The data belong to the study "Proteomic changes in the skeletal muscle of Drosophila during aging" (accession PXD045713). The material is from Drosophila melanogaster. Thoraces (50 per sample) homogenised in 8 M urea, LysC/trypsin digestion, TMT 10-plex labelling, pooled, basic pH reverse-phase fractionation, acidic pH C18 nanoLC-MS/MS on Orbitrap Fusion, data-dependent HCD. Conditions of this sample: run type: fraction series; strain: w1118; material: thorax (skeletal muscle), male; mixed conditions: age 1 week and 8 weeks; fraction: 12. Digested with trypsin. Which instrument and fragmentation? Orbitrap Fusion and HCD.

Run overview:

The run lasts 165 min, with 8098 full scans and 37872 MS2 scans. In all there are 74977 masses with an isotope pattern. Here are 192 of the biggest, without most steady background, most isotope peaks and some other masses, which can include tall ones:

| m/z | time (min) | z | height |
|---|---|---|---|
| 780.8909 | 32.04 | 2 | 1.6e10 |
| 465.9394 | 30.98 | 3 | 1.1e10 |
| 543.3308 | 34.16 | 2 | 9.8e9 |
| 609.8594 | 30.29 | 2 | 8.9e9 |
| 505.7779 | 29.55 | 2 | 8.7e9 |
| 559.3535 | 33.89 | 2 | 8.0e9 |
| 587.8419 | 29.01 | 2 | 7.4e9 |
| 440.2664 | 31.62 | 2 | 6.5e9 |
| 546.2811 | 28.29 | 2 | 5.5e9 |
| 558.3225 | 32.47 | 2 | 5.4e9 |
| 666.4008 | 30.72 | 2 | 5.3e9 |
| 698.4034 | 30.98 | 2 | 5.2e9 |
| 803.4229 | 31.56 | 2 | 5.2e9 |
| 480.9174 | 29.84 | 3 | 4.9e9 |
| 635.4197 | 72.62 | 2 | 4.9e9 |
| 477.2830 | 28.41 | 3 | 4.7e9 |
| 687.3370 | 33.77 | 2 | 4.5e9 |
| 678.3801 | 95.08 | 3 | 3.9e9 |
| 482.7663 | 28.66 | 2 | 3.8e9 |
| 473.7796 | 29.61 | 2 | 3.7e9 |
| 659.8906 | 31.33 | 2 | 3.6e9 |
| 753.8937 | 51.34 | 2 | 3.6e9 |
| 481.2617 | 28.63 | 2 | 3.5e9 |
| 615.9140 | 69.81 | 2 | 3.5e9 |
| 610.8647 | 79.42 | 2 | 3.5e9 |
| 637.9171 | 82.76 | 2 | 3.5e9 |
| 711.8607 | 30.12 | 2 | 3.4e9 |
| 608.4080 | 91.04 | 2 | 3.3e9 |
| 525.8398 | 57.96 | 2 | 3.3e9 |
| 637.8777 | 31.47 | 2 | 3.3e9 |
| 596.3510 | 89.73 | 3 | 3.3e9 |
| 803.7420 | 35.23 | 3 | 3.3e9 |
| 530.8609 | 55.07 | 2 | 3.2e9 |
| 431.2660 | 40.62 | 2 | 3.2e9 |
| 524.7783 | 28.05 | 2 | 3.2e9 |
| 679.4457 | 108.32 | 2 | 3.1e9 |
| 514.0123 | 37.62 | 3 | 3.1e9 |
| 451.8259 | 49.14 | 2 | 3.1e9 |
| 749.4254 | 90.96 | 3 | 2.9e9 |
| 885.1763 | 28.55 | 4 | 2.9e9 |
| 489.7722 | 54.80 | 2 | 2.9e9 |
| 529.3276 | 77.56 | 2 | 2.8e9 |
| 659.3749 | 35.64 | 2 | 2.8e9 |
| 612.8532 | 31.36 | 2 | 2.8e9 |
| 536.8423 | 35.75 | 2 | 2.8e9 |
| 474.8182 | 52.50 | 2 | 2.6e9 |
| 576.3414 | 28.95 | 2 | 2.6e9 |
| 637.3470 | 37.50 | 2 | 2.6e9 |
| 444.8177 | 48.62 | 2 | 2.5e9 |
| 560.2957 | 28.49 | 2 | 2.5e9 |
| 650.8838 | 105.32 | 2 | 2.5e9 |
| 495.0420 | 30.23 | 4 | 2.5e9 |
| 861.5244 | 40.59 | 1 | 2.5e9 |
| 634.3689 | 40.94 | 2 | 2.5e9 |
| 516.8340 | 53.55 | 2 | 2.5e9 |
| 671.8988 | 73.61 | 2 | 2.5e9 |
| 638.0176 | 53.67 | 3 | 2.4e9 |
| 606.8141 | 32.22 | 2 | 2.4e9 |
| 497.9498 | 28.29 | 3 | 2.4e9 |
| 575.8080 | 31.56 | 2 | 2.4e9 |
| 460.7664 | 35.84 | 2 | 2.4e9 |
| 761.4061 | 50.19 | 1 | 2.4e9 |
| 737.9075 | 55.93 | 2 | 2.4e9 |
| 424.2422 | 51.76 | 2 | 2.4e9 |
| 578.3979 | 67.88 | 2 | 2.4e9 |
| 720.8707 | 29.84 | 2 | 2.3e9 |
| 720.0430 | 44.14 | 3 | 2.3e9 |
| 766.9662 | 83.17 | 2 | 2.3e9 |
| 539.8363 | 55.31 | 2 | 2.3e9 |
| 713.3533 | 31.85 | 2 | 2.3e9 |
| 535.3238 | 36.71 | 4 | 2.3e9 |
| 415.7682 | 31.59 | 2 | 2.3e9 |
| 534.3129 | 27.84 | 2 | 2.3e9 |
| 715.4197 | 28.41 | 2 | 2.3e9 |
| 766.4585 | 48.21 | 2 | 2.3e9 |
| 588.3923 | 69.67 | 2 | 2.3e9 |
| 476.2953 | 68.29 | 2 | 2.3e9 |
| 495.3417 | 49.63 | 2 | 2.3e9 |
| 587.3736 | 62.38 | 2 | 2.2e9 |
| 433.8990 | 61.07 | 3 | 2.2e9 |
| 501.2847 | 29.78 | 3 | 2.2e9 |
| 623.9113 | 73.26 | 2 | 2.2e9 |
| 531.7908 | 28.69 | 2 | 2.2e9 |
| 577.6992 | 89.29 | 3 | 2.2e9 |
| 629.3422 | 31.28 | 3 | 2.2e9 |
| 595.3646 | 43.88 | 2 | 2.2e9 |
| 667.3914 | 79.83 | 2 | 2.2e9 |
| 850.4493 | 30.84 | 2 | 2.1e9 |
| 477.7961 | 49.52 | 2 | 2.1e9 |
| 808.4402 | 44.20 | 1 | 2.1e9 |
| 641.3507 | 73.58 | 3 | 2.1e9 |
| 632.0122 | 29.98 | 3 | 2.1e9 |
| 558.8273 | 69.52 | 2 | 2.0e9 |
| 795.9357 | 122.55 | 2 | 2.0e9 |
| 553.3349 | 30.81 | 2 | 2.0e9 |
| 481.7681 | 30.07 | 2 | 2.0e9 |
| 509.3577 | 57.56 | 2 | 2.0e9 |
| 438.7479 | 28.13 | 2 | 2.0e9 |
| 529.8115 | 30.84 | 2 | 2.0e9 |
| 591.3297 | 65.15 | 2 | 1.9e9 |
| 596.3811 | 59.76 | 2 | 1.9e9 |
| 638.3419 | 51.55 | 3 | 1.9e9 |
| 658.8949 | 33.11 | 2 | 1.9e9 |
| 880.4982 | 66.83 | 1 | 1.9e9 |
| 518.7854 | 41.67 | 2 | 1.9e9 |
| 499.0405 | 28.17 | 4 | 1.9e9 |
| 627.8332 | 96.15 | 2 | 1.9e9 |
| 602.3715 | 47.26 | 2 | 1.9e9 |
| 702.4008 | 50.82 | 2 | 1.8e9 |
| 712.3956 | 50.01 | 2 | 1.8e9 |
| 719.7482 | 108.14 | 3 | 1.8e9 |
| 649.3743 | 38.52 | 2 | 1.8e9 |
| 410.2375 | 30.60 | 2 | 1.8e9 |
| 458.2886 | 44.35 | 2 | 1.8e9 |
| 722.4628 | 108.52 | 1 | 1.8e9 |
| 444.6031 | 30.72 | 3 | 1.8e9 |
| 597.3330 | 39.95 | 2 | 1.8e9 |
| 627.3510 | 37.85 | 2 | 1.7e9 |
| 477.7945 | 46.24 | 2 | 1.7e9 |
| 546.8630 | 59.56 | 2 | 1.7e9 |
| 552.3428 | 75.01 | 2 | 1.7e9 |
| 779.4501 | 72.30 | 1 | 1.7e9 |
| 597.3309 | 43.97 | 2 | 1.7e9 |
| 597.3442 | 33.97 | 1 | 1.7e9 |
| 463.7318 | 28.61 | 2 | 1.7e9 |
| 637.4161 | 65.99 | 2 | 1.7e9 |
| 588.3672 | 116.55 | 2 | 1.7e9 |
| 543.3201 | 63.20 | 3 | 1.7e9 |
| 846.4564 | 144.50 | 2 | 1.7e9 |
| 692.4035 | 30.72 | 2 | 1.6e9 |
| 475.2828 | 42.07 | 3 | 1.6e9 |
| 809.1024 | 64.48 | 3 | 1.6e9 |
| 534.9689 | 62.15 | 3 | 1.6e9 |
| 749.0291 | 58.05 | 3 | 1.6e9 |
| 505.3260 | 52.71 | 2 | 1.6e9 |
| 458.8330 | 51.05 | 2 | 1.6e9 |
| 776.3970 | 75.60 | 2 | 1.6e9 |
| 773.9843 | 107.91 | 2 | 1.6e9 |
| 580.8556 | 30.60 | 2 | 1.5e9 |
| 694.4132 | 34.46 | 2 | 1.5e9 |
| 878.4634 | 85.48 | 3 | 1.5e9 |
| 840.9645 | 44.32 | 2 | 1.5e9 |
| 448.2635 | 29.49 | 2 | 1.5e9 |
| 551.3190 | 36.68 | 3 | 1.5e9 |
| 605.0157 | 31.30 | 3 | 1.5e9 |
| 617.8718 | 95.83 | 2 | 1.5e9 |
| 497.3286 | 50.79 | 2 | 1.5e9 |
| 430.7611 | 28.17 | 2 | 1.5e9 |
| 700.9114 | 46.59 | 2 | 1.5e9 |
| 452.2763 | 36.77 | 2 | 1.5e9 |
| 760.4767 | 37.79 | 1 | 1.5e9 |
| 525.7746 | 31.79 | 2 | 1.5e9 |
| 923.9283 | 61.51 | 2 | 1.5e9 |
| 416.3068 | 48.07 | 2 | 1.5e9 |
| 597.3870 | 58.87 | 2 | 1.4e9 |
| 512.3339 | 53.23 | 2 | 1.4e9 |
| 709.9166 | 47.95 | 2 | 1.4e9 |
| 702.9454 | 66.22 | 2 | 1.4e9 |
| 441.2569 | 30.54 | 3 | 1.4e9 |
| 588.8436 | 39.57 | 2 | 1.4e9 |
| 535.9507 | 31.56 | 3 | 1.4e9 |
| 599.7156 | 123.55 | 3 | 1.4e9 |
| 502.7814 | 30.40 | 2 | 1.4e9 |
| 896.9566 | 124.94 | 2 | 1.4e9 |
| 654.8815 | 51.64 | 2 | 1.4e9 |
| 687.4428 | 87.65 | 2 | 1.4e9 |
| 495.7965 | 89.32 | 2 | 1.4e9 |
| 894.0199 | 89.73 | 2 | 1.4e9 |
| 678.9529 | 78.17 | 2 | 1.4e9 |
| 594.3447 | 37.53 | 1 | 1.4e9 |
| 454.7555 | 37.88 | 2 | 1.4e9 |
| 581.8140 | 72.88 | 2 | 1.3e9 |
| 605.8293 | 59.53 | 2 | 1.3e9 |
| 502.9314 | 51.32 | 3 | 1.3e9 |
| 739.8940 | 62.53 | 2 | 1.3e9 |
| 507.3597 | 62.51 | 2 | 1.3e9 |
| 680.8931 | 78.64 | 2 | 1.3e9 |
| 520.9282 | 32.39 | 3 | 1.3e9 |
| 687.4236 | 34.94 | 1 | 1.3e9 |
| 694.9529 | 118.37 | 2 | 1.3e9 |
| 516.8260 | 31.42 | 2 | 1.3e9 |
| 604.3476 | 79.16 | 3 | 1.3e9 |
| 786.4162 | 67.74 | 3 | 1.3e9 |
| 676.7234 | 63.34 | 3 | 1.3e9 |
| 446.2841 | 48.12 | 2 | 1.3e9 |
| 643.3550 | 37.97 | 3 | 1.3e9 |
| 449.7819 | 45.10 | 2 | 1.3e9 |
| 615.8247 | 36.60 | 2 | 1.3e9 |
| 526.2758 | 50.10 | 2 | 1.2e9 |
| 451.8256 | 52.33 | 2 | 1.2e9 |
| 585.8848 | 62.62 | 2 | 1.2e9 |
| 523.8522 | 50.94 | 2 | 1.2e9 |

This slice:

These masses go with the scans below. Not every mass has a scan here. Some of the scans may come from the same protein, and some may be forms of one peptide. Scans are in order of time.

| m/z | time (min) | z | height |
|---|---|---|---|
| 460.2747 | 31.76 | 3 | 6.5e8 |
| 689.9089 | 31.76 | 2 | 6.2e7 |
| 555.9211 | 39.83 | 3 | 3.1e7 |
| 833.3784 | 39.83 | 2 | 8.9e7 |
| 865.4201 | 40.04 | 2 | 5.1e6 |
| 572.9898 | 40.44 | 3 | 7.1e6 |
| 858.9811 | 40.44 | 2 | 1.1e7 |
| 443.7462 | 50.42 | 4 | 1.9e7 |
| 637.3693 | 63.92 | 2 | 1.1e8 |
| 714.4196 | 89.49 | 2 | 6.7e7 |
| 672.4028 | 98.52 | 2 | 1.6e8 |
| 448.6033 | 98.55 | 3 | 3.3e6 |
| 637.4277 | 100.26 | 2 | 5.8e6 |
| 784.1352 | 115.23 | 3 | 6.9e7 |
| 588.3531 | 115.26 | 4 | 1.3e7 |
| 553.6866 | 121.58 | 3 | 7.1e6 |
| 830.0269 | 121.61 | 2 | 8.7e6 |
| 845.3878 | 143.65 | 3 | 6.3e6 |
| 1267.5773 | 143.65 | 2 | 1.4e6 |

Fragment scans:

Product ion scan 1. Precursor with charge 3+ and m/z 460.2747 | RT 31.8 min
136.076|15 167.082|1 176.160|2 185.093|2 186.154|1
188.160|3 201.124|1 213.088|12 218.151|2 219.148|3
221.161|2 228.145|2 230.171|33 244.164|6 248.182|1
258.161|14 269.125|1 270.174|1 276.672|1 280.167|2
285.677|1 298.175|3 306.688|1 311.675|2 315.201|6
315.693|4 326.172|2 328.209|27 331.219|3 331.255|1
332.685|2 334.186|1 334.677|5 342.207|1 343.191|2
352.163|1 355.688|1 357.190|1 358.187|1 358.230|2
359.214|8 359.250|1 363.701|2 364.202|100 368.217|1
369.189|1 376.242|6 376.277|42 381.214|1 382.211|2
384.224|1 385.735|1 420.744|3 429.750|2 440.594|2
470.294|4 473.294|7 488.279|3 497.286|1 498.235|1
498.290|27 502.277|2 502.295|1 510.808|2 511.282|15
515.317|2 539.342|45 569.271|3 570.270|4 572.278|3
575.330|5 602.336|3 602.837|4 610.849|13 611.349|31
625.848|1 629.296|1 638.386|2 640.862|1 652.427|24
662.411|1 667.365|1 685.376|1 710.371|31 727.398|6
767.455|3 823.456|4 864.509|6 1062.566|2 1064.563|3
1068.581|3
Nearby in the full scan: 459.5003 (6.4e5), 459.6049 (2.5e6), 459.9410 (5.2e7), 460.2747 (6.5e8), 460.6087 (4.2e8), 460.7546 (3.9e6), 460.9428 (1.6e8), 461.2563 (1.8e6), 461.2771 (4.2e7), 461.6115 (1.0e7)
Peak annotations: {"136.076": "immonium Y", "185.093": "internal PD-CO", "213.088": "internal PD", "230.171": "intact tag", "258.161": "b2²⁺", "270.174": "y2²⁺", "298.175": "b3-NH3²⁺", "306.688": "b3²⁺", "326.172": "internal PDI", "331.219": "a1", "355.688": "b4-NH3²⁺", "359.214": "b1", "359.250": "y1-NH3", "364.202": "b4²⁺", "369.189": "internal RPD", "376.277": "y1", "420.744": "b5²⁺", "498.290": "b2-NH3", "502.277": "b6²⁺", "502.295": "y6-NH3²⁺", "510.808": "y6²⁺", "515.317": "b2", "539.342": "y2", "652.427": "y3", "710.371": "b4-NH3", "727.398": "b4", "767.455": "y4", "823.456": "b5-NH3", "864.509": "y5"}
Possible sequences:
1. [TMT6plex]-ERPDIYK[TMT6plex] | very high
Source protein: mannose-6-phosphate isomerase (Mpi, Q9VH77)

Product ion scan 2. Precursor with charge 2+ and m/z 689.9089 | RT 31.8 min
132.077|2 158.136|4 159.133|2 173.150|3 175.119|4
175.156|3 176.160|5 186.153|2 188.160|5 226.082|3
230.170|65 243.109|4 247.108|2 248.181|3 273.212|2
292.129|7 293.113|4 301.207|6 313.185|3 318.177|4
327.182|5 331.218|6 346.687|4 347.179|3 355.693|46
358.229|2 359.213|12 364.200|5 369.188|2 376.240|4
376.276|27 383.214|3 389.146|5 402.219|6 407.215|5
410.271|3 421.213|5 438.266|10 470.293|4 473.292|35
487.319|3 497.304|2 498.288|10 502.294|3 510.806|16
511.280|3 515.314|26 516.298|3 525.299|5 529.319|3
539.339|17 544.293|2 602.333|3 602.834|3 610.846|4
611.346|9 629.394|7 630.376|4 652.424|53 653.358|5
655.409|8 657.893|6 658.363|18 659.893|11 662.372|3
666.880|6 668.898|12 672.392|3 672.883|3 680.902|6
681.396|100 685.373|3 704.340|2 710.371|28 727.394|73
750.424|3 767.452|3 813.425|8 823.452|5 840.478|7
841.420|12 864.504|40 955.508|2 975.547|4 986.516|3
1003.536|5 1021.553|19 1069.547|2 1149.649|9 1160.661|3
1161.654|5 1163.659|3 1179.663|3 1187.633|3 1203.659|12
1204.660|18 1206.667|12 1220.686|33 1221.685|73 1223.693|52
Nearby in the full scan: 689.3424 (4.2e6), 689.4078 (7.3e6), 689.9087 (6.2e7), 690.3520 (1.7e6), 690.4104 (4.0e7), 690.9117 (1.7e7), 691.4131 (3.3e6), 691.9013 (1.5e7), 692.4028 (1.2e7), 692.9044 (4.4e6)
The same neutral mass as scan 1, at another charge and at about the same time. The peaks in common include that scan's b4, b4²⁺, y1, y2, y3, y4, y5 and y6²⁺.
Peak annotations: {"230.170": "intact tag", "331.218": "a1", "359.213": "b1", "364.200": "b4²⁺", "369.188": "internal RPD", "376.276": "y1", "487.319": "a2", "497.304": "b2-H2O", "498.288": "b2-NH3", "502.294": "y6-NH3²⁺", "510.806": "y6²⁺", "515.314": "b2", "539.339": "y2", "652.424": "y3", "680.902": "parent-H2O²⁺", "681.396": "parent-NH3²⁺", "710.371": "b4-NH3", "727.394": "b4", "750.424": "y4-NH3", "767.452": "y4", "823.452": "b5-NH3", "840.478": "b5", "864.504": "y5", "975.547": "a6", "986.516": "b6-NH3", "1003.536": "b6"}
Possible sequences:
1. [TMT6plex]-ERPDIYK[TMT6plex] | very high
Source protein: mannose-6-phosphate isomerase (Mpi, Q9VH77)

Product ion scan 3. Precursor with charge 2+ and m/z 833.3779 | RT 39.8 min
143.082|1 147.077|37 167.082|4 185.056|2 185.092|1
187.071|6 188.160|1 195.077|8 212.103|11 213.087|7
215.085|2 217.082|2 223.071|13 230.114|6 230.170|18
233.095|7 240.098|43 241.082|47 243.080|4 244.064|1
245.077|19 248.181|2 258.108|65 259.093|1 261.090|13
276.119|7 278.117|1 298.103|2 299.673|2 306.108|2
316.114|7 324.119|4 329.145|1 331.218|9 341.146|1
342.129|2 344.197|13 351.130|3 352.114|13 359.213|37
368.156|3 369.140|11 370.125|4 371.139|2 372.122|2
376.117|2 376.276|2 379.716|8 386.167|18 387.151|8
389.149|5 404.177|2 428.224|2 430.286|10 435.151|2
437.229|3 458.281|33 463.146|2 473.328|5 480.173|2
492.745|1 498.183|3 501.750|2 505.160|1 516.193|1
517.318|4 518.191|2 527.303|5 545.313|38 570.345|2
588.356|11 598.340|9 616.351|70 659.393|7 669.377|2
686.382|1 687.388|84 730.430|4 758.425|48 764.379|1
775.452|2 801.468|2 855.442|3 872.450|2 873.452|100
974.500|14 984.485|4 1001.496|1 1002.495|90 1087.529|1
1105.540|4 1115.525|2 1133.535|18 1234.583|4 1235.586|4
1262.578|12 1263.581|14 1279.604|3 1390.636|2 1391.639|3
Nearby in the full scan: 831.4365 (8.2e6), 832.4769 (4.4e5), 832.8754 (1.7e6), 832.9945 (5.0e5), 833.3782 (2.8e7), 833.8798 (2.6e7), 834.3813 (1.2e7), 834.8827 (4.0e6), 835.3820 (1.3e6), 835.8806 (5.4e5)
Peak annotations: {"143.082": "internal AA", "147.077": "y1", "187.071": "internal AD", "212.103": "internal SAA-H2O", "217.082": "internal DE-CO", "230.114": "internal SAA", "230.170": "intact tag", "233.095": "internal EM-CO", "243.080": "internal EM-H2O", "245.077": "internal DE", "258.108": "y2-H2O", "259.093": "y2-NH3", "261.090": "internal EM", "276.119": "y2", "298.103": "internal ADE-H2O", "316.114": "internal ADE", "329.145": "internal AAAD", "331.218": "a1", "359.213": "b1", "371.139": "internal MEQ-H2O", "376.117": "internal DEM", "386.167": "y3-H2O", "387.151": "y3-NH3", "389.149": "internal MEQ", "404.177": "y3", "430.286": "a2", "458.281": "b2", "505.160": "internal DEME", "516.193": "y4-NH3", "517.318": "a3", "518.191": "internal EMEQ", "527.303": "b3-H2O", "545.313": "b3", "588.356": "a4", "598.340": "b4-H2O", "616.351": "b4", "659.393": "a5", "669.377": "b5-H2O", "687.388": "b5", "730.430": "a6", "758.425": "b6", "855.442": "b7-H2O", "873.452": "b7", "974.500": "a8", "984.485": "b8-H2O", "1002.495": "b8", "1105.540": "a9", "1115.525": "b9-H2O", "1133.535": "b9", "1234.583": "a10", "1235.586": "a10 iso1", "1262.578": "b10", "1263.581": "b10 iso1", "1390.636": "b11", "1391.639": "b11 iso1"}
Possible sequences:
1. [TMT6plex]-EVSAAADEMEQEQ | very high
Source protein: Aromatic-L-amino-acid decarboxylase (Ddc, P05031)

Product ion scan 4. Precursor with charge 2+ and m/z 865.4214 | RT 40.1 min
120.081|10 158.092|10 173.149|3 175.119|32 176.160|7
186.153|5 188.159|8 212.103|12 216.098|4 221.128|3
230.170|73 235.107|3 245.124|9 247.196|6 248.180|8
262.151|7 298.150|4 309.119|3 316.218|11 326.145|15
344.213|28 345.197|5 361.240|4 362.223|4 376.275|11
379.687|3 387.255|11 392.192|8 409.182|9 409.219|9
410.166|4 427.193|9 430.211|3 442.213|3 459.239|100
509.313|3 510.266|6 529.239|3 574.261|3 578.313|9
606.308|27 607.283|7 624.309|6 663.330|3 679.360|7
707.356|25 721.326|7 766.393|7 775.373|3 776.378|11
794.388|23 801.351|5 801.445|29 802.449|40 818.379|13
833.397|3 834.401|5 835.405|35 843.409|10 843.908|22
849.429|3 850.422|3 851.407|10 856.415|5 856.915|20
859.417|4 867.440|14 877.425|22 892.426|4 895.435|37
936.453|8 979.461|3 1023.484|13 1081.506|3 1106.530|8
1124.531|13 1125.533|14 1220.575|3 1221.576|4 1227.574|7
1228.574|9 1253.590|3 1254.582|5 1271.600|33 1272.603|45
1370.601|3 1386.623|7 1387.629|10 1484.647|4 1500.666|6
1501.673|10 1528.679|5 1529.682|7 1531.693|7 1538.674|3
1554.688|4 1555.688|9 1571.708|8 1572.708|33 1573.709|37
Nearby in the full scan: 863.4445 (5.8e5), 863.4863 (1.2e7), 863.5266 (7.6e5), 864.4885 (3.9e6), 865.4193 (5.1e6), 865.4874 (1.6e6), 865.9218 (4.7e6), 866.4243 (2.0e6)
Peak annotations: {"120.081": "immonium F", "158.092": "y1-NH3", "175.119": "y1", "212.103": "internal PN", "216.098": "internal NT", "230.170": "intact tag", "235.107": "internal FS", "245.124": "y2-NH3", "262.151": "y2", "316.218": "a1", "326.145": "internal PNN", "344.213": "b1", "392.192": "y3-NH3", "409.219": "y3", "427.193": "internal TPNN", "442.213": "b2-NH3", "459.239": "b2", "510.266": "y4", "574.261": "internal PNNTF", "578.313": "a3", "606.308": "b3", "607.283": "y5-NH3", "624.309": "y5", "679.360": "a4", "707.356": "b4", "721.326": "y6-NH3", "766.393": "a5", "776.378": "b5-H2O", "794.388": "b5", "818.379": "y7-NH3", "835.405": "y7", "856.415": "parent-H2O²⁺", "856.915": "parent-NH3²⁺", "867.440": "a6", "877.425": "b6-H2O", "895.435": "b6", "936.453": "y8", "1023.484": "y9", "1106.530": "b8", "1124.531": "y10", "1125.533": "y10 iso1", "1220.575": "b9", "1221.576": "b9 iso1", "1253.590": "y11-H2O", "1254.582": "y11-NH3", "1271.600": "y11", "1272.603": "y11 iso1", "1386.623": "y12", "1387.629": "y12 iso1"}
Possible sequences:
1. [TMT6plex]-NDFTSTPNNTFSR | very high
Source protein: Nopp140, isoform E (Nopp140, M9PFZ1)

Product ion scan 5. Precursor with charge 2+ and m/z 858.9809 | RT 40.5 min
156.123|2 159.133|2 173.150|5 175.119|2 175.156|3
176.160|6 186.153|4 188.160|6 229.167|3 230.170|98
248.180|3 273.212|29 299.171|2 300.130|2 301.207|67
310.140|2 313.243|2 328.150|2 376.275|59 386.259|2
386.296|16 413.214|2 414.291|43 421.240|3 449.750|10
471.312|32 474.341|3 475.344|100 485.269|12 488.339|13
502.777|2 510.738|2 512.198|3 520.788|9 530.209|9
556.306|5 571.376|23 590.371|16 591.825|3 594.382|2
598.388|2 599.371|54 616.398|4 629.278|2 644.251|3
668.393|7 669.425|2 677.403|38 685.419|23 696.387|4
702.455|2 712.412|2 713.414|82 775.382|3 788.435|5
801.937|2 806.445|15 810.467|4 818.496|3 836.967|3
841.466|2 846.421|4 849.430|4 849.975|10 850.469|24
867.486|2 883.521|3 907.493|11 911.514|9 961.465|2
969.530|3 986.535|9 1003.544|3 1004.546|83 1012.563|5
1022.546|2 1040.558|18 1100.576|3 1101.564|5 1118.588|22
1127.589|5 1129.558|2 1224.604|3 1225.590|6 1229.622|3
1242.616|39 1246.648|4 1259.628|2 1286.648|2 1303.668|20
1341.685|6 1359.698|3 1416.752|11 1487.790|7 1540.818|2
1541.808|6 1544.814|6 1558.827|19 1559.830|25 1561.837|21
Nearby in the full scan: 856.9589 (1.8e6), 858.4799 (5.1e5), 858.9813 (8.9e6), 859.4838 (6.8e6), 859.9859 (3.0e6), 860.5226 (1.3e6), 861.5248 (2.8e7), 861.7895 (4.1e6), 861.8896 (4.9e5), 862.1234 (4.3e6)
Peak annotations: {"230.170": "intact tag", "273.212": "a1", "299.171": "internal LGQ", "300.130": "internal GQN", "301.207": "b1", "310.140": "internal PTE-H2O", "328.150": "internal PTE", "376.275": "y1", "386.296": "a2", "413.214": "internal LGQN", "414.291": "b2", "471.312": "b3", "475.344": "y2", "502.777": "y7²⁺", "530.209": "internal PTESD", "571.376": "a4", "590.371": "y3", "599.371": "b4", "629.278": "internal PTESDV", "677.403": "y4", "685.419": "a5", "696.387": "b5-NH3", "713.414": "b5", "788.435": "y5-H2O", "806.445": "y5", "810.467": "b6", "849.975": "parent-H2O²⁺", "850.469": "parent-NH3²⁺", "883.521": "a7", "907.493": "y6", "911.514": "b7", "986.535": "y7-H2O", "1004.546": "y7", "1012.563": "a8", "1022.546": "b8-H2O", "1040.558": "b8", "1100.576": "y8-H2O", "1101.564": "y8-NH3", "1118.588": "y8", "1127.589": "b9", "1224.604": "b10-H2O", "1225.590": "b10-NH3", "1229.622": "y9-NH3", "1242.616": "b10", "1246.648": "y9", "1286.648": "y10-NH3", "1303.668": "y10", "1341.685": "b11", "1416.752": "y11"}
Possible sequences:
1. [TMT6plex]-ALGQNPTESDVK[TMT6plex] | very high
Source protein: Myosin-2 essential light chain (Mlc-c, P54357)

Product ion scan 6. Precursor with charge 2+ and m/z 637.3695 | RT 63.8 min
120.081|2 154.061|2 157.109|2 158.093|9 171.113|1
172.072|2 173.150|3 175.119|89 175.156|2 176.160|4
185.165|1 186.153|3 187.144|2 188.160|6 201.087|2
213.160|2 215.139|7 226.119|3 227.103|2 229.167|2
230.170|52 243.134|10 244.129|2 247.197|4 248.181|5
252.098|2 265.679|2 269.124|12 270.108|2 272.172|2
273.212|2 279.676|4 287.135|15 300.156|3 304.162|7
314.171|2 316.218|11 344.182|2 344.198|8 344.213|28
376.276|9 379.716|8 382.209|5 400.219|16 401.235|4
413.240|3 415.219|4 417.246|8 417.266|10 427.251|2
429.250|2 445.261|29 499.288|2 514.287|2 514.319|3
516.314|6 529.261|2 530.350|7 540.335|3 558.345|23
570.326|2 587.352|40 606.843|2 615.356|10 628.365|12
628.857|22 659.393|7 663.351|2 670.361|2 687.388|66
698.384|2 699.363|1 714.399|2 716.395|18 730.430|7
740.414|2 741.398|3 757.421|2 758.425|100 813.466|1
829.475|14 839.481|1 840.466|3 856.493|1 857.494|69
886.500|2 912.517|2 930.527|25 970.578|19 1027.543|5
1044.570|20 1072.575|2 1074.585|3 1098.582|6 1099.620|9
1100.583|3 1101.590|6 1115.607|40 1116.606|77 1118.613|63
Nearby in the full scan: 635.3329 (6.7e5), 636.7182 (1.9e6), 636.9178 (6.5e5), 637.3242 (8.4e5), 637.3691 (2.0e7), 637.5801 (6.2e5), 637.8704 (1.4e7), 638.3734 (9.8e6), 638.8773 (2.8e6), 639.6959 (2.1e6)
Peak annotations: {"157.109": "y1-H2O", "158.093": "y1-NH3", "171.113": "internal AV", "175.119": "y1", "185.165": "internal VL-CO", "187.144": "internal TI-CO", "201.087": "internal EA", "213.160": "internal VL", "215.139": "internal TI", "230.170": "intact tag", "243.134": "internal IE", "287.135": "y2-NH3", "300.156": "internal EAV", "304.162": "y2", "314.171": "internal IEA", "316.218": "a1", "344.182": "internal TIE", "344.213": "b1", "400.219": "y3-NH3", "413.240": "internal IEAV", "415.219": "internal TIEA", "417.246": "y3", "417.266": "a2", "427.251": "b2-H2O", "445.261": "b2", "499.288": "y4-NH3", "516.314": "y4", "530.350": "a3", "540.335": "b3-H2O", "558.345": "b3", "570.326": "y5-NH3", "587.352": "y5", "628.365": "parent-H2O²⁺", "628.857": "parent-NH3²⁺", "659.393": "a4", "670.361": "b4-NH3", "687.388": "b4", "698.384": "y6-H2O", "699.363": "y6-NH3", "716.395": "y6", "730.430": "a5", "740.414": "b5-H2O", "741.398": "b5-NH3", "758.425": "b5", "829.475": "y7", "839.481": "b6-H2O", "840.466": "b6-NH3", "857.494": "b6", "912.517": "y8-H2O", "930.527": "y8", "970.578": "b7", "1099.620": "b8"}
Possible sequences:
1. [TMT6plex]-NTIEAVLER | very high
Source protein: LD34211p (Ykt6, Q9W3M8)

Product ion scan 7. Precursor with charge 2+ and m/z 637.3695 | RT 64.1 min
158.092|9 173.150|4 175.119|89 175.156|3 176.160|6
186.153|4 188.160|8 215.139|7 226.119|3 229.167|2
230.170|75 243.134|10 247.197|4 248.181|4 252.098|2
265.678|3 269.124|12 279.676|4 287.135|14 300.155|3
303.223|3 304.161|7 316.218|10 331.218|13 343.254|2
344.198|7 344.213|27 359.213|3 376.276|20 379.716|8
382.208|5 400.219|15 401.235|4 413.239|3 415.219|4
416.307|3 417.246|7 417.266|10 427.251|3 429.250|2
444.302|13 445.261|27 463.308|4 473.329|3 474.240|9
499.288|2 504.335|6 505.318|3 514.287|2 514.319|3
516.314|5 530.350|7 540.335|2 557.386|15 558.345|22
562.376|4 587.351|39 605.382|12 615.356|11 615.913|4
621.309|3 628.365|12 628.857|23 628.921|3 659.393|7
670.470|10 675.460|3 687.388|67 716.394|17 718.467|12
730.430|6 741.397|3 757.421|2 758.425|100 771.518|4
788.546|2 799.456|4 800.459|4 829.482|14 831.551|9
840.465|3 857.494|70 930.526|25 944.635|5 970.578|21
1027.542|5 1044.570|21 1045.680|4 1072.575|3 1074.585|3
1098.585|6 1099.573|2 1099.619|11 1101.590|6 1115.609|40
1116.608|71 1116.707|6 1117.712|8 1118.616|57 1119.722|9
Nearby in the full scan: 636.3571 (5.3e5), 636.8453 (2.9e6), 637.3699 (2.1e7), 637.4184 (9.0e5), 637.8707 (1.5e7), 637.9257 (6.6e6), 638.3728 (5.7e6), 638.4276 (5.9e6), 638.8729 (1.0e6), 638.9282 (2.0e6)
Same precursor as scan 6 and at about the same time. Shared peaks include that scan's y1, y2, y3, y4, y5, y6, y7 and y8.
Peak annotations: {"158.092": "y1-NH3", "175.119": "y1", "215.139": "internal TI", "230.170": "intact tag", "243.134": "internal IE", "287.135": "y2-NH3", "300.155": "internal EAV", "304.161": "y2", "316.218": "a1", "344.213": "b1", "400.219": "y3-NH3", "413.239": "internal IEAV", "415.219": "internal TIEA", "417.246": "y3", "417.266": "a2", "427.251": "b2-H2O", "445.261": "b2", "499.288": "y4-NH3", "516.314": "y4", "530.350": "a3", "540.335": "b3-H2O", "558.345": "b3", "587.351": "y5", "628.365": "parent-H2O²⁺", "628.857": "parent-NH3²⁺", "659.393": "a4", "687.388": "b4", "716.394": "y6", "730.430": "a5", "741.397": "b5-NH3", "758.425": "b5", "829.482": "y7", "840.465": "b6-NH3", "857.494": "b6", "930.526": "y8", "970.578": "b7", "1099.619": "b8"}
Possible sequences:
1. [TMT6plex]-NTIEAVLER | very high
Source protein: LD34211p (Ykt6, Q9W3M8)

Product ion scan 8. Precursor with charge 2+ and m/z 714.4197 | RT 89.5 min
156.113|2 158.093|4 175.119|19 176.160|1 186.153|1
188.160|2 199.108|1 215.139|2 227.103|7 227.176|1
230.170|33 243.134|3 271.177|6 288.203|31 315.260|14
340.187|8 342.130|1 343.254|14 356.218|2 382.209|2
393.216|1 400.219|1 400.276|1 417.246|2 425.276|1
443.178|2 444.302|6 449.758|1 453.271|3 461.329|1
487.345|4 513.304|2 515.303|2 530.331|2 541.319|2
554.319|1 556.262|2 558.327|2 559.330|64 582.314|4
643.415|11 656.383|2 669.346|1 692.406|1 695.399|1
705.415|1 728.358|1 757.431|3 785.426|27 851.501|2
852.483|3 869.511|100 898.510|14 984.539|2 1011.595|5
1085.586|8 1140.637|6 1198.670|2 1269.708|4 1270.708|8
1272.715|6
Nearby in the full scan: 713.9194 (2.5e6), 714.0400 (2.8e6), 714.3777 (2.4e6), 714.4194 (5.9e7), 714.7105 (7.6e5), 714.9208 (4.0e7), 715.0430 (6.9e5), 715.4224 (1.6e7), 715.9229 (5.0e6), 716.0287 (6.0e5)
Peak annotations: {"158.093": "y1-NH3", "175.119": "y1", "199.108": "internal PE-CO", "215.139": "internal EI-CO", "227.103": "internal PE", "227.176": "internal IL", "230.170": "intact tag", "243.134": "internal EI", "271.177": "y2-NH3", "288.203": "y2", "315.260": "a1", "340.187": "internal PEI", "342.130": "internal DPE", "343.254": "b1", "356.218": "internal EIL", "400.219": "y3-NH3", "417.246": "y3", "443.178": "internal TDPE", "444.302": "b2", "453.271": "internal PEIL", "513.304": "y4-NH3", "530.331": "y4", "541.319": "b3-H2O", "559.330": "b3", "582.314": "internal PEILE", "643.415": "y5", "656.383": "b4", "695.399": "internal PEILEL", "705.415": "parent-H2O²⁺", "757.431": "a5", "785.426": "b5", "851.501": "y7-H2O", "852.483": "y7-NH3", "869.511": "y7", "898.510": "b6", "984.539": "y8", "1011.595": "b7", "1085.586": "y9", "1140.637": "b8"}
Possible sequences:
1. [TMT6plex]-ITDPEILELR | very high
Source protein: RE08455p (CG4752, Q8MS45)

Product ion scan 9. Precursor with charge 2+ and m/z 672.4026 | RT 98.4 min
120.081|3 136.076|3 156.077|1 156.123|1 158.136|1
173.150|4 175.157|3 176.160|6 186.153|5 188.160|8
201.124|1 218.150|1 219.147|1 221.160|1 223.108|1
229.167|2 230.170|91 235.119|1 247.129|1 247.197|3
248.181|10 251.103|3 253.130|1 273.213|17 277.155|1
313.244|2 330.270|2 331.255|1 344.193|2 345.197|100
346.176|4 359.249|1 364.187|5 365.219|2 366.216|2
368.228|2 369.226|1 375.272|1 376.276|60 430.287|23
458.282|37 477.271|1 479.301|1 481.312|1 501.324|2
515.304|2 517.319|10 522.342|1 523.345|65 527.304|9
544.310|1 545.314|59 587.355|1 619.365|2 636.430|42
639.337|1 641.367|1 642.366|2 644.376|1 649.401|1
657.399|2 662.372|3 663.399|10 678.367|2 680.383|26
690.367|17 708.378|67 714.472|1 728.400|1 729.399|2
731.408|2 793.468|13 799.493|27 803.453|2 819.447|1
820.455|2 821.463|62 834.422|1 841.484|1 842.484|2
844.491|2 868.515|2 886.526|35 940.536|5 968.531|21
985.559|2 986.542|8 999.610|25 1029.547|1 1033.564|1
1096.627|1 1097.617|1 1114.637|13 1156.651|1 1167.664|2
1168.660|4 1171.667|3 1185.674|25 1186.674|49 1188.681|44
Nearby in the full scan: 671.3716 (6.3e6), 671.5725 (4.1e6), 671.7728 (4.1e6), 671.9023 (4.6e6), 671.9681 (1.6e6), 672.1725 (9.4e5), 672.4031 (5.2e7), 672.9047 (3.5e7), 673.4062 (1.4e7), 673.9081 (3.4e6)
Peak annotations: {"120.081": "immonium F", "136.076": "immonium Y", "201.124": "internal LS", "223.108": "internal SY-CO", "230.170": "intact tag", "251.103": "internal SY", "277.155": "internal YL", "345.197": "b1", "346.176": "internal LSY-H2O", "359.249": "y1-NH3", "364.187": "internal LSY", "376.276": "y1", "430.287": "a2", "458.282": "b2", "477.271": "internal LSYL", "517.319": "a3", "523.345": "y2", "527.304": "b3-H2O", "545.314": "b3", "636.430": "y3", "663.399": "parent-H2O²⁺", "680.383": "a4", "690.367": "b4-H2O", "708.378": "b4", "793.468": "a5", "799.493": "y4", "803.453": "b5-H2O", "821.463": "b5", "868.515": "y5-H2O", "886.526": "y5", "940.536": "a6", "968.531": "b6", "999.610": "y6"}
Possible sequences:
1. [TMT6plex]-DLSYLFK[TMT6plex] | very high
Source protein: mannose-6-phosphate isomerase (Mpi, Q9VH77)

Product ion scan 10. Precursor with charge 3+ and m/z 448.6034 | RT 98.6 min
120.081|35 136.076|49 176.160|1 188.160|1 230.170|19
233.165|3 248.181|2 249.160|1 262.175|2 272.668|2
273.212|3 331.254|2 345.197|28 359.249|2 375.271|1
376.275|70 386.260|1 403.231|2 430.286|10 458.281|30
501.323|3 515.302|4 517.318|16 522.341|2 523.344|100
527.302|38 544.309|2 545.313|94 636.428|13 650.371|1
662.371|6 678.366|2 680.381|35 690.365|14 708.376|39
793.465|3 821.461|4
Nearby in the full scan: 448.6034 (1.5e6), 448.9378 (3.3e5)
Same neutral mass as scan 9, in a different charge state and at about the same time. Shared peaks include scan 9's b1, b2, b3, b4, b5, y1, y2 and y3.
Peak annotations: {"120.081": "immonium F", "136.076": "immonium Y", "230.170": "intact tag", "262.175": "y2²⁺", "345.197": "b1", "359.249": "y1-NH3", "376.275": "y1", "430.286": "a2", "458.281": "b2", "517.318": "a3", "523.344": "y2", "527.302": "b3-H2O", "545.313": "b3", "636.428": "y3", "680.381": "a4", "690.365": "b4-H2O", "708.376": "b4", "793.465": "a5", "821.461": "b5"}
Possible sequences:
1. [TMT6plex]-DLSYLFK[TMT6plex] | very high
Source protein: mannose-6-phosphate isomerase (Mpi, Q9VH77)

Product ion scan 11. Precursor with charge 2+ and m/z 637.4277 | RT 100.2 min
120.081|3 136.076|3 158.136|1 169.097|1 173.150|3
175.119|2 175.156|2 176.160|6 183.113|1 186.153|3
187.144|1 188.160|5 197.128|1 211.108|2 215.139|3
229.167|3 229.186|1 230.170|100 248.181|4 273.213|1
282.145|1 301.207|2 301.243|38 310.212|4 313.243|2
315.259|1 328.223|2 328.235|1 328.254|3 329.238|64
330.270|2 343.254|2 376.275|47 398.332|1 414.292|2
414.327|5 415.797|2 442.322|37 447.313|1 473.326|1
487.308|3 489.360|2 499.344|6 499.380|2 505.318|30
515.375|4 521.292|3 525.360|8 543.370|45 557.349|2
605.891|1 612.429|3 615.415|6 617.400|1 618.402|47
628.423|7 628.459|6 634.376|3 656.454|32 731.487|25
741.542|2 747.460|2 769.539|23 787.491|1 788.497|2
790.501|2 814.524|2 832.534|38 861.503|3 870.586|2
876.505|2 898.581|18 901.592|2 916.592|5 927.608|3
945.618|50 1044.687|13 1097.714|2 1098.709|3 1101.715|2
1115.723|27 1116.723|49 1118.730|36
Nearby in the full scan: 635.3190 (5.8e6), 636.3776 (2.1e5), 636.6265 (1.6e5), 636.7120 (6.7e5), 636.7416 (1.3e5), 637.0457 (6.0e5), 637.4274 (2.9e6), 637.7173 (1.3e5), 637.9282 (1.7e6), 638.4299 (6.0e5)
Peak annotations: {"187.144": "internal LT-CO", "197.128": "internal LT-H2O", "215.139": "internal LT", "230.170": "intact tag", "301.243": "a1", "310.212": "internal LTI-H2O", "328.223": "internal LTI", "329.238": "b1", "376.275": "y1", "414.327": "a2", "442.322": "b2", "487.308": "y2-H2O", "505.318": "y2", "515.375": "a3", "525.360": "b3-H2O", "543.370": "b3", "618.402": "y3", "628.423": "parent-H2O²⁺", "628.459": "a4", "656.454": "b4", "731.487": "y4", "741.542": "a5", "769.539": "b5", "814.524": "y5-H2O", "832.534": "y5", "870.586": "a6", "898.581": "b6", "927.608": "y6-H2O", "945.618": "y6"}
Possible sequences:
1. [TMT6plex]-VLTILEK[TMT6plex] | very high
Source protein: AT01932p (snz, Q8T4E8)

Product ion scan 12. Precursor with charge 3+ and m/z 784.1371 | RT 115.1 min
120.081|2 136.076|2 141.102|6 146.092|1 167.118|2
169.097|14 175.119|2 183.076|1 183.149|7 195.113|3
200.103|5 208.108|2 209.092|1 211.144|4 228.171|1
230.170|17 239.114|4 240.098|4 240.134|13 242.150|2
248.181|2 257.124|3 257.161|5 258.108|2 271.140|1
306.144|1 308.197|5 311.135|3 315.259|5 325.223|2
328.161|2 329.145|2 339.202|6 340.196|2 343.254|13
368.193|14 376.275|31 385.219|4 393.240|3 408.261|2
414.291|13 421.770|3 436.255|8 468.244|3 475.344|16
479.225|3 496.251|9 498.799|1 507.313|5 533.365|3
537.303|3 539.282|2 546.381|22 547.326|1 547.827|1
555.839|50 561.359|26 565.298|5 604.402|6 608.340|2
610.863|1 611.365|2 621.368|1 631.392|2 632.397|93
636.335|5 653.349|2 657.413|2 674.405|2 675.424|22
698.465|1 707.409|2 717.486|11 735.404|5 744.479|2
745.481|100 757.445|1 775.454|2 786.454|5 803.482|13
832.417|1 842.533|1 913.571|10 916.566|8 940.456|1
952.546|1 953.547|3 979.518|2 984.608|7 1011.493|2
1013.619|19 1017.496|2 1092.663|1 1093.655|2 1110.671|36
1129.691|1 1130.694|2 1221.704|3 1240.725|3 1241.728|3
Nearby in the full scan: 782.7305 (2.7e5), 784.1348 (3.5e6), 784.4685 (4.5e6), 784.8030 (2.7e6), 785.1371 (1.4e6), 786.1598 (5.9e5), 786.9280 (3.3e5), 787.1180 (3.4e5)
Peak annotations: {"120.081": "immonium F", "141.102": "internal PA-CO", "167.118": "internal PP-CO", "169.097": "internal PA", "183.149": "internal IP-CO", "195.113": "internal PP", "200.103": "internal AQ", "211.144": "internal IP", "230.170": "intact tag", "240.098": "internal QE-H2O", "240.134": "internal PAA", "242.150": "internal LQ", "257.124": "internal QQ", "258.108": "internal QE", "271.140": "internal AAQ", "308.197": "internal PPL", "311.135": "internal QEA-H2O", "315.259": "a1", "328.161": "internal AQQ", "329.145": "internal QEA", "339.202": "internal PLQ", "343.254": "b1", "368.193": "internal PAAQ", "376.275": "y1", "393.240": "y5-H2O²⁺", "414.291": "b2", "436.255": "internal QPPL", "468.244": "internal PLQE", "475.344": "y2", "496.251": "internal PAAQQ", "498.799": "y7-NH3²⁺", "507.313": "y7²⁺", "533.365": "a3", "539.282": "internal PLQEA", "546.381": "y3", "547.326": "y8-NH3²⁺", "547.827": "y8-NH3²⁺ iso1", "555.839": "y8²⁺", "561.359": "b3", "565.298": "internal PPLQE", "604.402": "a4", "610.863": "y9-H2O²⁺", "611.365": "y9-H2O²⁺ iso1", "632.397": "b4", "636.335": "internal PPLQEA", "657.413": "y4-H2O", "675.424": "y4", "717.486": "a5", "745.481": "b5", "786.454": "y5-NH3", "803.482": "y5", "842.533": "b6", "913.571": "b7", "916.566": "y6", "984.608": "b8", "1013.619": "y7", "1092.663": "y8-H2O", "1093.655": "y8-NH3", "1110.671": "y8", "1221.704": "y9-NH3", "1240.725": "b10", "1241.728": "b10 iso1"}
Possible sequences:
1. [TMT6plex]-IAFAIPAAQQPPLQEAVK[TMT6plex] | very high
Source protein: LD36566p (CG1532, Q7K0S8)

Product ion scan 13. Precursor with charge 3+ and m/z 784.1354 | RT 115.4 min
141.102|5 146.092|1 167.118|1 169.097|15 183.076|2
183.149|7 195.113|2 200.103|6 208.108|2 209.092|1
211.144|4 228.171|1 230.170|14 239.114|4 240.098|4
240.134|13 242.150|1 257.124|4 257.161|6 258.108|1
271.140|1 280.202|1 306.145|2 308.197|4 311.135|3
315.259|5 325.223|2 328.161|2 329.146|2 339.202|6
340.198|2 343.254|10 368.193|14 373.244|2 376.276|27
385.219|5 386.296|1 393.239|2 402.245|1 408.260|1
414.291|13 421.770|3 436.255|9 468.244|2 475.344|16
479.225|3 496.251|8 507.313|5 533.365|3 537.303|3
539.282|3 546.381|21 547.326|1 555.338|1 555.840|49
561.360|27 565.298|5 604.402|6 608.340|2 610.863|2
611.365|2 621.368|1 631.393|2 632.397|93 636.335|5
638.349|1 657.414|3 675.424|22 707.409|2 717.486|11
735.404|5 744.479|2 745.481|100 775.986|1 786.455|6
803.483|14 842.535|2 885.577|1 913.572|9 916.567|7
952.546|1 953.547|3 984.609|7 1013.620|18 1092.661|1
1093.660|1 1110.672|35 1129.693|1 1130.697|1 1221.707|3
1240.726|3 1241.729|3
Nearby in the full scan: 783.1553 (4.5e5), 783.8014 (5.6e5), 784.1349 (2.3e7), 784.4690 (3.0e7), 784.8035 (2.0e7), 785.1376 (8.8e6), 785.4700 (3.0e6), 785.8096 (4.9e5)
The same precursor as scan 12 and at about the same time. Recurring here: scan 12's y3, y4, y5, y6, y7, y7²⁺, y8 and y8²⁺.
Peak annotations: {"141.102": "internal PA-CO", "167.118": "internal PP-CO", "169.097": "internal PA", "183.149": "internal IP-CO", "195.113": "internal PP", "200.103": "internal AQ", "211.144": "internal IP", "230.170": "intact tag", "240.098": "internal QE-H2O", "240.134": "internal PAA", "242.150": "internal LQ", "257.124": "internal QQ", "258.108": "internal QE", "271.140": "internal AAQ", "308.197": "internal PPL", "311.135": "internal QEA-H2O", "315.259": "a1", "328.161": "internal AQQ", "329.146": "internal QEA", "339.202": "internal PLQ", "343.254": "b1", "368.193": "internal PAAQ", "376.276": "y1", "386.296": "a2", "393.239": "y5-H2O²⁺", "402.245": "y5²⁺", "414.291": "b2", "436.255": "internal QPPL", "468.244": "internal PLQE", "475.344": "y2", "496.251": "internal PAAQQ", "507.313": "y7²⁺", "533.365": "a3", "539.282": "internal PLQEA", "546.381": "y3", "547.326": "y8-NH3²⁺", "555.840": "y8²⁺", "561.360": "b3", "565.298": "internal PPLQE", "604.402": "a4", "610.863": "y9-H2O²⁺", "611.365": "y9-H2O²⁺ iso1", "632.397": "b4", "636.335": "internal PPLQEA", "638.349": "internal PLQEAV", "657.414": "y4-H2O", "675.424": "y4", "717.486": "a5", "745.481": "b5", "786.455": "y5-NH3", "803.483": "y5", "842.535": "b6", "885.577": "a7", "913.572": "b7", "916.567": "y6", "984.609": "b8", "1013.620": "y7", "1092.661": "y8-H2O", "1093.660": "y8-H2O iso1", "1110.672": "y8", "1221.707": "y9-NH3", "1240.726": "b10", "1241.729": "b10 iso1"}
Possible sequences:
1. [TMT6plex]-IAFAIPAAQQPPLQEAVK[TMT6plex] | very high
Source protein: LD36566p (CG1532, Q7K0S8)

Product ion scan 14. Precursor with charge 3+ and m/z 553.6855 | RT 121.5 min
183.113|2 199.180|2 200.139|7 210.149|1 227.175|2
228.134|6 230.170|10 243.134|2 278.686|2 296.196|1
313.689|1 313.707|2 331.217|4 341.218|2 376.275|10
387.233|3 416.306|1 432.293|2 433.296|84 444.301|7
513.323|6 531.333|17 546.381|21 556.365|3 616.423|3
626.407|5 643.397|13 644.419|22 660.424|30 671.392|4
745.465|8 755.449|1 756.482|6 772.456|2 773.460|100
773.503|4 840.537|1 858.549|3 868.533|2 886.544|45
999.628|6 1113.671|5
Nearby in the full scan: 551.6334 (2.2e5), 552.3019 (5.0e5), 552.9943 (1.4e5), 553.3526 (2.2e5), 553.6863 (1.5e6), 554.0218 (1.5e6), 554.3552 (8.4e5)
Peak annotations: {"199.180": "internal LL-CO", "200.139": "internal LN-CO", "227.175": "internal LL", "228.134": "internal LN", "230.170": "intact tag", "243.134": "internal LE", "331.217": "b1", "341.218": "internal LLN", "376.275": "y1", "416.306": "a2", "433.296": "y2", "444.301": "b2", "513.323": "b3-H2O", "531.333": "b3", "546.381": "y3", "616.423": "a4", "626.407": "b4-H2O", "643.397": "y4-NH3", "644.419": "b4", "660.424": "y4", "745.465": "a5", "755.449": "b5-H2O", "756.482": "y5-NH3", "773.460": "b5", "773.503": "y5", "858.549": "a6", "868.533": "b6-H2O", "886.544": "b6", "999.628": "b7", "1113.671": "b8"}
Possible sequences:
1. [TMT6plex]-TISLELLNIGK[TMT6plex] | very high
Source protein: Uncharacterized protein, isoform C (Dmel\CG31635, M9PCB8)

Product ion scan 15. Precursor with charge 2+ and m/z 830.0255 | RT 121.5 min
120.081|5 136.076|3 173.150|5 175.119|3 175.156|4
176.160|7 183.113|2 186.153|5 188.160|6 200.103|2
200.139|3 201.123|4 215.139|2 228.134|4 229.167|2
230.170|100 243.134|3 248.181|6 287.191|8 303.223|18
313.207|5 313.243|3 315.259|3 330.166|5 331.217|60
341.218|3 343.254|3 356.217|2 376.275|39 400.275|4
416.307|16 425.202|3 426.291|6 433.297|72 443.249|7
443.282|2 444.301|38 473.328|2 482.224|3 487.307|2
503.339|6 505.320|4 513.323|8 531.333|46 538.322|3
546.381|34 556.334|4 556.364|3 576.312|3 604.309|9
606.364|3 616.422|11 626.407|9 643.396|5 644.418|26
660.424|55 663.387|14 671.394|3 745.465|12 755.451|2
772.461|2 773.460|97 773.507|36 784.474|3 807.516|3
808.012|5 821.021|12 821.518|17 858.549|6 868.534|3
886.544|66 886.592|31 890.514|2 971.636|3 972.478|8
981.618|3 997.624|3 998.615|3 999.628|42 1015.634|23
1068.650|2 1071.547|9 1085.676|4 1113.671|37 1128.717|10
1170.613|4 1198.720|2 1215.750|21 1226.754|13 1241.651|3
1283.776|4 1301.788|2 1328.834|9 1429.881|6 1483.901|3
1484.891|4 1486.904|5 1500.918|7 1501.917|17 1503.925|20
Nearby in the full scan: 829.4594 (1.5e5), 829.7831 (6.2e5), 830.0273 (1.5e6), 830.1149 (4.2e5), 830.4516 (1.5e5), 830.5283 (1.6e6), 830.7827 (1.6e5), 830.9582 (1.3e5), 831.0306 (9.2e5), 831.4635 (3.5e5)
The same neutral mass as scan 14, at another charge and at about the same time. Recurring here: scan 14's b6, b7, b8, y1, y2, y3, y4 and y5.
Peak annotations: {"183.113": "internal IS-H2O", "200.139": "internal LN-CO", "201.123": "internal IS", "215.139": "internal LE-CO", "228.134": "internal LN", "230.170": "intact tag", "243.134": "internal LE", "303.223": "a1", "330.166": "internal SLE", "331.217": "b1", "341.218": "internal LLN", "356.217": "internal LEL", "376.275": "y1", "416.307": "a2", "426.291": "b2-H2O", "433.297": "y2", "443.249": "internal ISLE", "444.301": "b2", "503.339": "a3", "513.323": "b3-H2O", "531.333": "b3", "546.381": "y3", "616.422": "a4", "626.407": "b4-H2O", "643.396": "y4-NH3", "644.418": "b4", "660.424": "y4", "745.465": "a5", "755.451": "b5-H2O", "773.460": "b5", "773.507": "y5", "821.021": "parent-H2O²⁺", "821.518": "parent-NH3²⁺", "858.549": "a6", "868.534": "b6-H2O", "886.544": "b6", "886.592": "y6", "971.636": "a7", "981.618": "b7-H2O", "997.624": "y7-H2O", "998.615": "y7-NH3", "999.628": "b7", "1015.634": "y7", "1085.676": "a8", "1113.671": "b8", "1128.717": "y8", "1198.720": "y9-NH3", "1215.750": "y9", "1226.754": "b9", "1283.776": "b10", "1328.834": "y10"}
Possible sequences:
1. [TMT6plex]-TISLELLNIGK[TMT6plex] | very high
Source protein: Uncharacterized protein, isoform C (Dmel\CG31635, M9PCB8)

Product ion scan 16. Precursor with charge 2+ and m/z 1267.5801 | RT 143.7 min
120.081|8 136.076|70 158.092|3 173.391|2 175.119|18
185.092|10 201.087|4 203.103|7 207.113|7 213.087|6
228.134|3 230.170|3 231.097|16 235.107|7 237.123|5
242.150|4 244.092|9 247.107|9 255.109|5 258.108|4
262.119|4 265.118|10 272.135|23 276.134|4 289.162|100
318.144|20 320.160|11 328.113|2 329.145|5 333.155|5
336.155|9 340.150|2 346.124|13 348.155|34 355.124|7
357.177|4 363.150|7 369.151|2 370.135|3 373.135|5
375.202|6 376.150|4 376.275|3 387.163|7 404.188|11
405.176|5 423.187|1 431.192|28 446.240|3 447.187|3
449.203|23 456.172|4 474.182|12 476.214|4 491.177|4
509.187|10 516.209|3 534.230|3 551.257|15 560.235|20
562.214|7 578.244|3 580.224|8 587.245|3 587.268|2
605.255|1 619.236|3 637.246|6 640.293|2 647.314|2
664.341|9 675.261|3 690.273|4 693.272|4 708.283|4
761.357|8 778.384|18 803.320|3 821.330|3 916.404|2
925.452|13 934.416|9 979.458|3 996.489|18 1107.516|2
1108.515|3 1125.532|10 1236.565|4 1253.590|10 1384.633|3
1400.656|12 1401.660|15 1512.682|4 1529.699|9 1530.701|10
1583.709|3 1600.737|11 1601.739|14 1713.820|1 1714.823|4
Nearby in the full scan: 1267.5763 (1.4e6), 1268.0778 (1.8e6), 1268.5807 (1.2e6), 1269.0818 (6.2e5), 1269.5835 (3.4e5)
Peak annotations: {"120.081": "immonium F", "136.076": "immonium Y", "158.092": "y1-NH3", "175.119": "y1", "185.092": "b2", "201.087": "internal AE", "203.103": "internal TE-CO", "207.113": "internal AY-CO", "213.087": "internal TE-H2O", "228.134": "internal NL", "231.097": "internal TE", "235.107": "internal AY", "237.123": "internal YT-CO", "242.150": "internal QL", "244.092": "internal DQ", "247.107": "internal YT-H2O", "258.108": "internal QE", "262.119": "internal FN", "265.118": "internal YT", "272.135": "y2-NH3", "276.134": "internal FQ", "289.162": "y2", "318.144": "internal AYT-H2O", "320.160": "a3", "328.113": "internal TED-H2O", "329.145": "internal QEA", "333.155": "internal AFN", "336.155": "internal AYT", "346.124": "internal TED", "348.155": "b3", "355.124": "internal EDQ-H2O", "357.177": "internal DQL", "373.135": "internal EDQ", "375.202": "internal FNL", "387.163": "y3-NH3", "404.188": "y3", "405.176": "internal EFQ", "431.192": "b4-H2O", "446.240": "internal AFNL", "449.203": "b4", "474.182": "internal TEDQ", "476.214": "internal AEFQ", "509.187": "internal YTED", "534.230": "y4-NH3", "551.257": "y4", "560.235": "b5-H2O", "578.244": "b5", "647.314": "y5-NH3", "664.341": "y5", "675.261": "b6-H2O", "693.272": "b6", "761.357": "y6-NH3", "778.384": "y6", "803.320": "b7-H2O", "821.330": "b7", "916.404": "b8-H2O", "925.452": "y7", "934.416": "b8", "979.458": "y8-NH3", "996.489": "y8", "1107.516": "y9-H2O", "1108.515": "y9-NH3", "1125.532": "y9", "1236.565": "y10-NH3", "1253.590": "y10", "1400.656": "y11", "1401.660": "y11 iso1", "1512.682": "y12-NH3", "1529.699": "y12", "1530.701": "y12 iso1", "1583.709": "y13-NH3", "1600.737": "y13", "1601.739": "y13 iso1", "1713.820": "y14"}
Possible sequences:
1. [Acetyl]-AAYTEDQLAEFQEAFNLFDNR | very high
Source protein: Myosin-2 essential light chain (Mlc-c, P54357)

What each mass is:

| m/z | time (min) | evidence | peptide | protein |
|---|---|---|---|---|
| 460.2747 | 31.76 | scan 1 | [TMT6plex]-ERPDIYK[TMT6plex] | Mpi |
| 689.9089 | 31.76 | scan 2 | [TMT6plex]-ERPDIYK[TMT6plex] | Mpi |
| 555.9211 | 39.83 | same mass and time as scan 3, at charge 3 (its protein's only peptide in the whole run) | [TMT6plex]-EVSAAADEMEQEQ | Ddc (rests on one peptide) |
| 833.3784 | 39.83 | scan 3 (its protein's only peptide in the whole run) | [TMT6plex]-EVSAAADEMEQEQ | Ddc (rests on one peptide) |
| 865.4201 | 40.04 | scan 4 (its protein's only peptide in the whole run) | [TMT6plex]-NDFTSTPNNTFSR | Nopp140 (rests on one peptide) |
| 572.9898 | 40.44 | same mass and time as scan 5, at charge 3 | [TMT6plex]-ALGQNPTESDVK[TMT6plex] | Mlc-c |
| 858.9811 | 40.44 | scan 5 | [TMT6plex]-ALGQNPTESDVK[TMT6plex] | Mlc-c |
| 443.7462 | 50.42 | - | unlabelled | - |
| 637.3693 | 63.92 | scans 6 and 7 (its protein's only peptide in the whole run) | [TMT6plex]-NTIEAVLER | Ykt6 (rests on one peptide) |
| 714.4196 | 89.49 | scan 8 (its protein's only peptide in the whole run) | [TMT6plex]-ITDPEILELR | RE08455p (Q8MS45) (rests on one peptide) |
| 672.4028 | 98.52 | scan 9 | [TMT6plex]-DLSYLFK[TMT6plex] | Mpi |
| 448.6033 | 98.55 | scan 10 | [TMT6plex]-DLSYLFK[TMT6plex] | Mpi |
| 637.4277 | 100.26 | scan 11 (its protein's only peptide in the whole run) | [TMT6plex]-VLTILEK[TMT6plex] | snz (rests on one peptide) |
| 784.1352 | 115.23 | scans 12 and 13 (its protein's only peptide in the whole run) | [TMT6plex]-IAFAIPAAQQPPLQEAVK[TMT6plex] | LD36566p (Q7K0S8) (rests on one peptide) |
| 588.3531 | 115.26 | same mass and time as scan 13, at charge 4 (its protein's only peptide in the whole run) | [TMT6plex]-IAFAIPAAQQPPLQEAVK[TMT6plex] | LD36566p (Q7K0S8) (rests on one peptide) |
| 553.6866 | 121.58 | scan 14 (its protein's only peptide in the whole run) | [TMT6plex]-TISLELLNIGK[TMT6plex] | Uncharacterized protein, isoform C (M9PCB8) (rests on one peptide) |
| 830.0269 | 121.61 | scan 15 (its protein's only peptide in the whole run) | [TMT6plex]-TISLELLNIGK[TMT6plex] | Uncharacterized protein, isoform C (M9PCB8) (rests on one peptide) |
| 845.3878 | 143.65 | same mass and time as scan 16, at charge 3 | [Acetyl]-AAYTEDQLAEFQEAFNLFDNR | Mlc-c |
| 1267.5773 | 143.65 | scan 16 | [Acetyl]-AAYTEDQLAEFQEAFNLFDNR | Mlc-c |

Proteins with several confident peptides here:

- Scans 1, 2, 9 and 10: 2 peptides of mannose-6-phosphate isomerase (Mpi, Q9VH77). These scans cover residues 69-75 and 100-106 of its 396 residues.
- Scans 5 and 16: 2 peptides of Myosin-2 essential light chain (Mlc-c, P54357). These scans cover residues 2-22 and 38-49 of its 147 residues.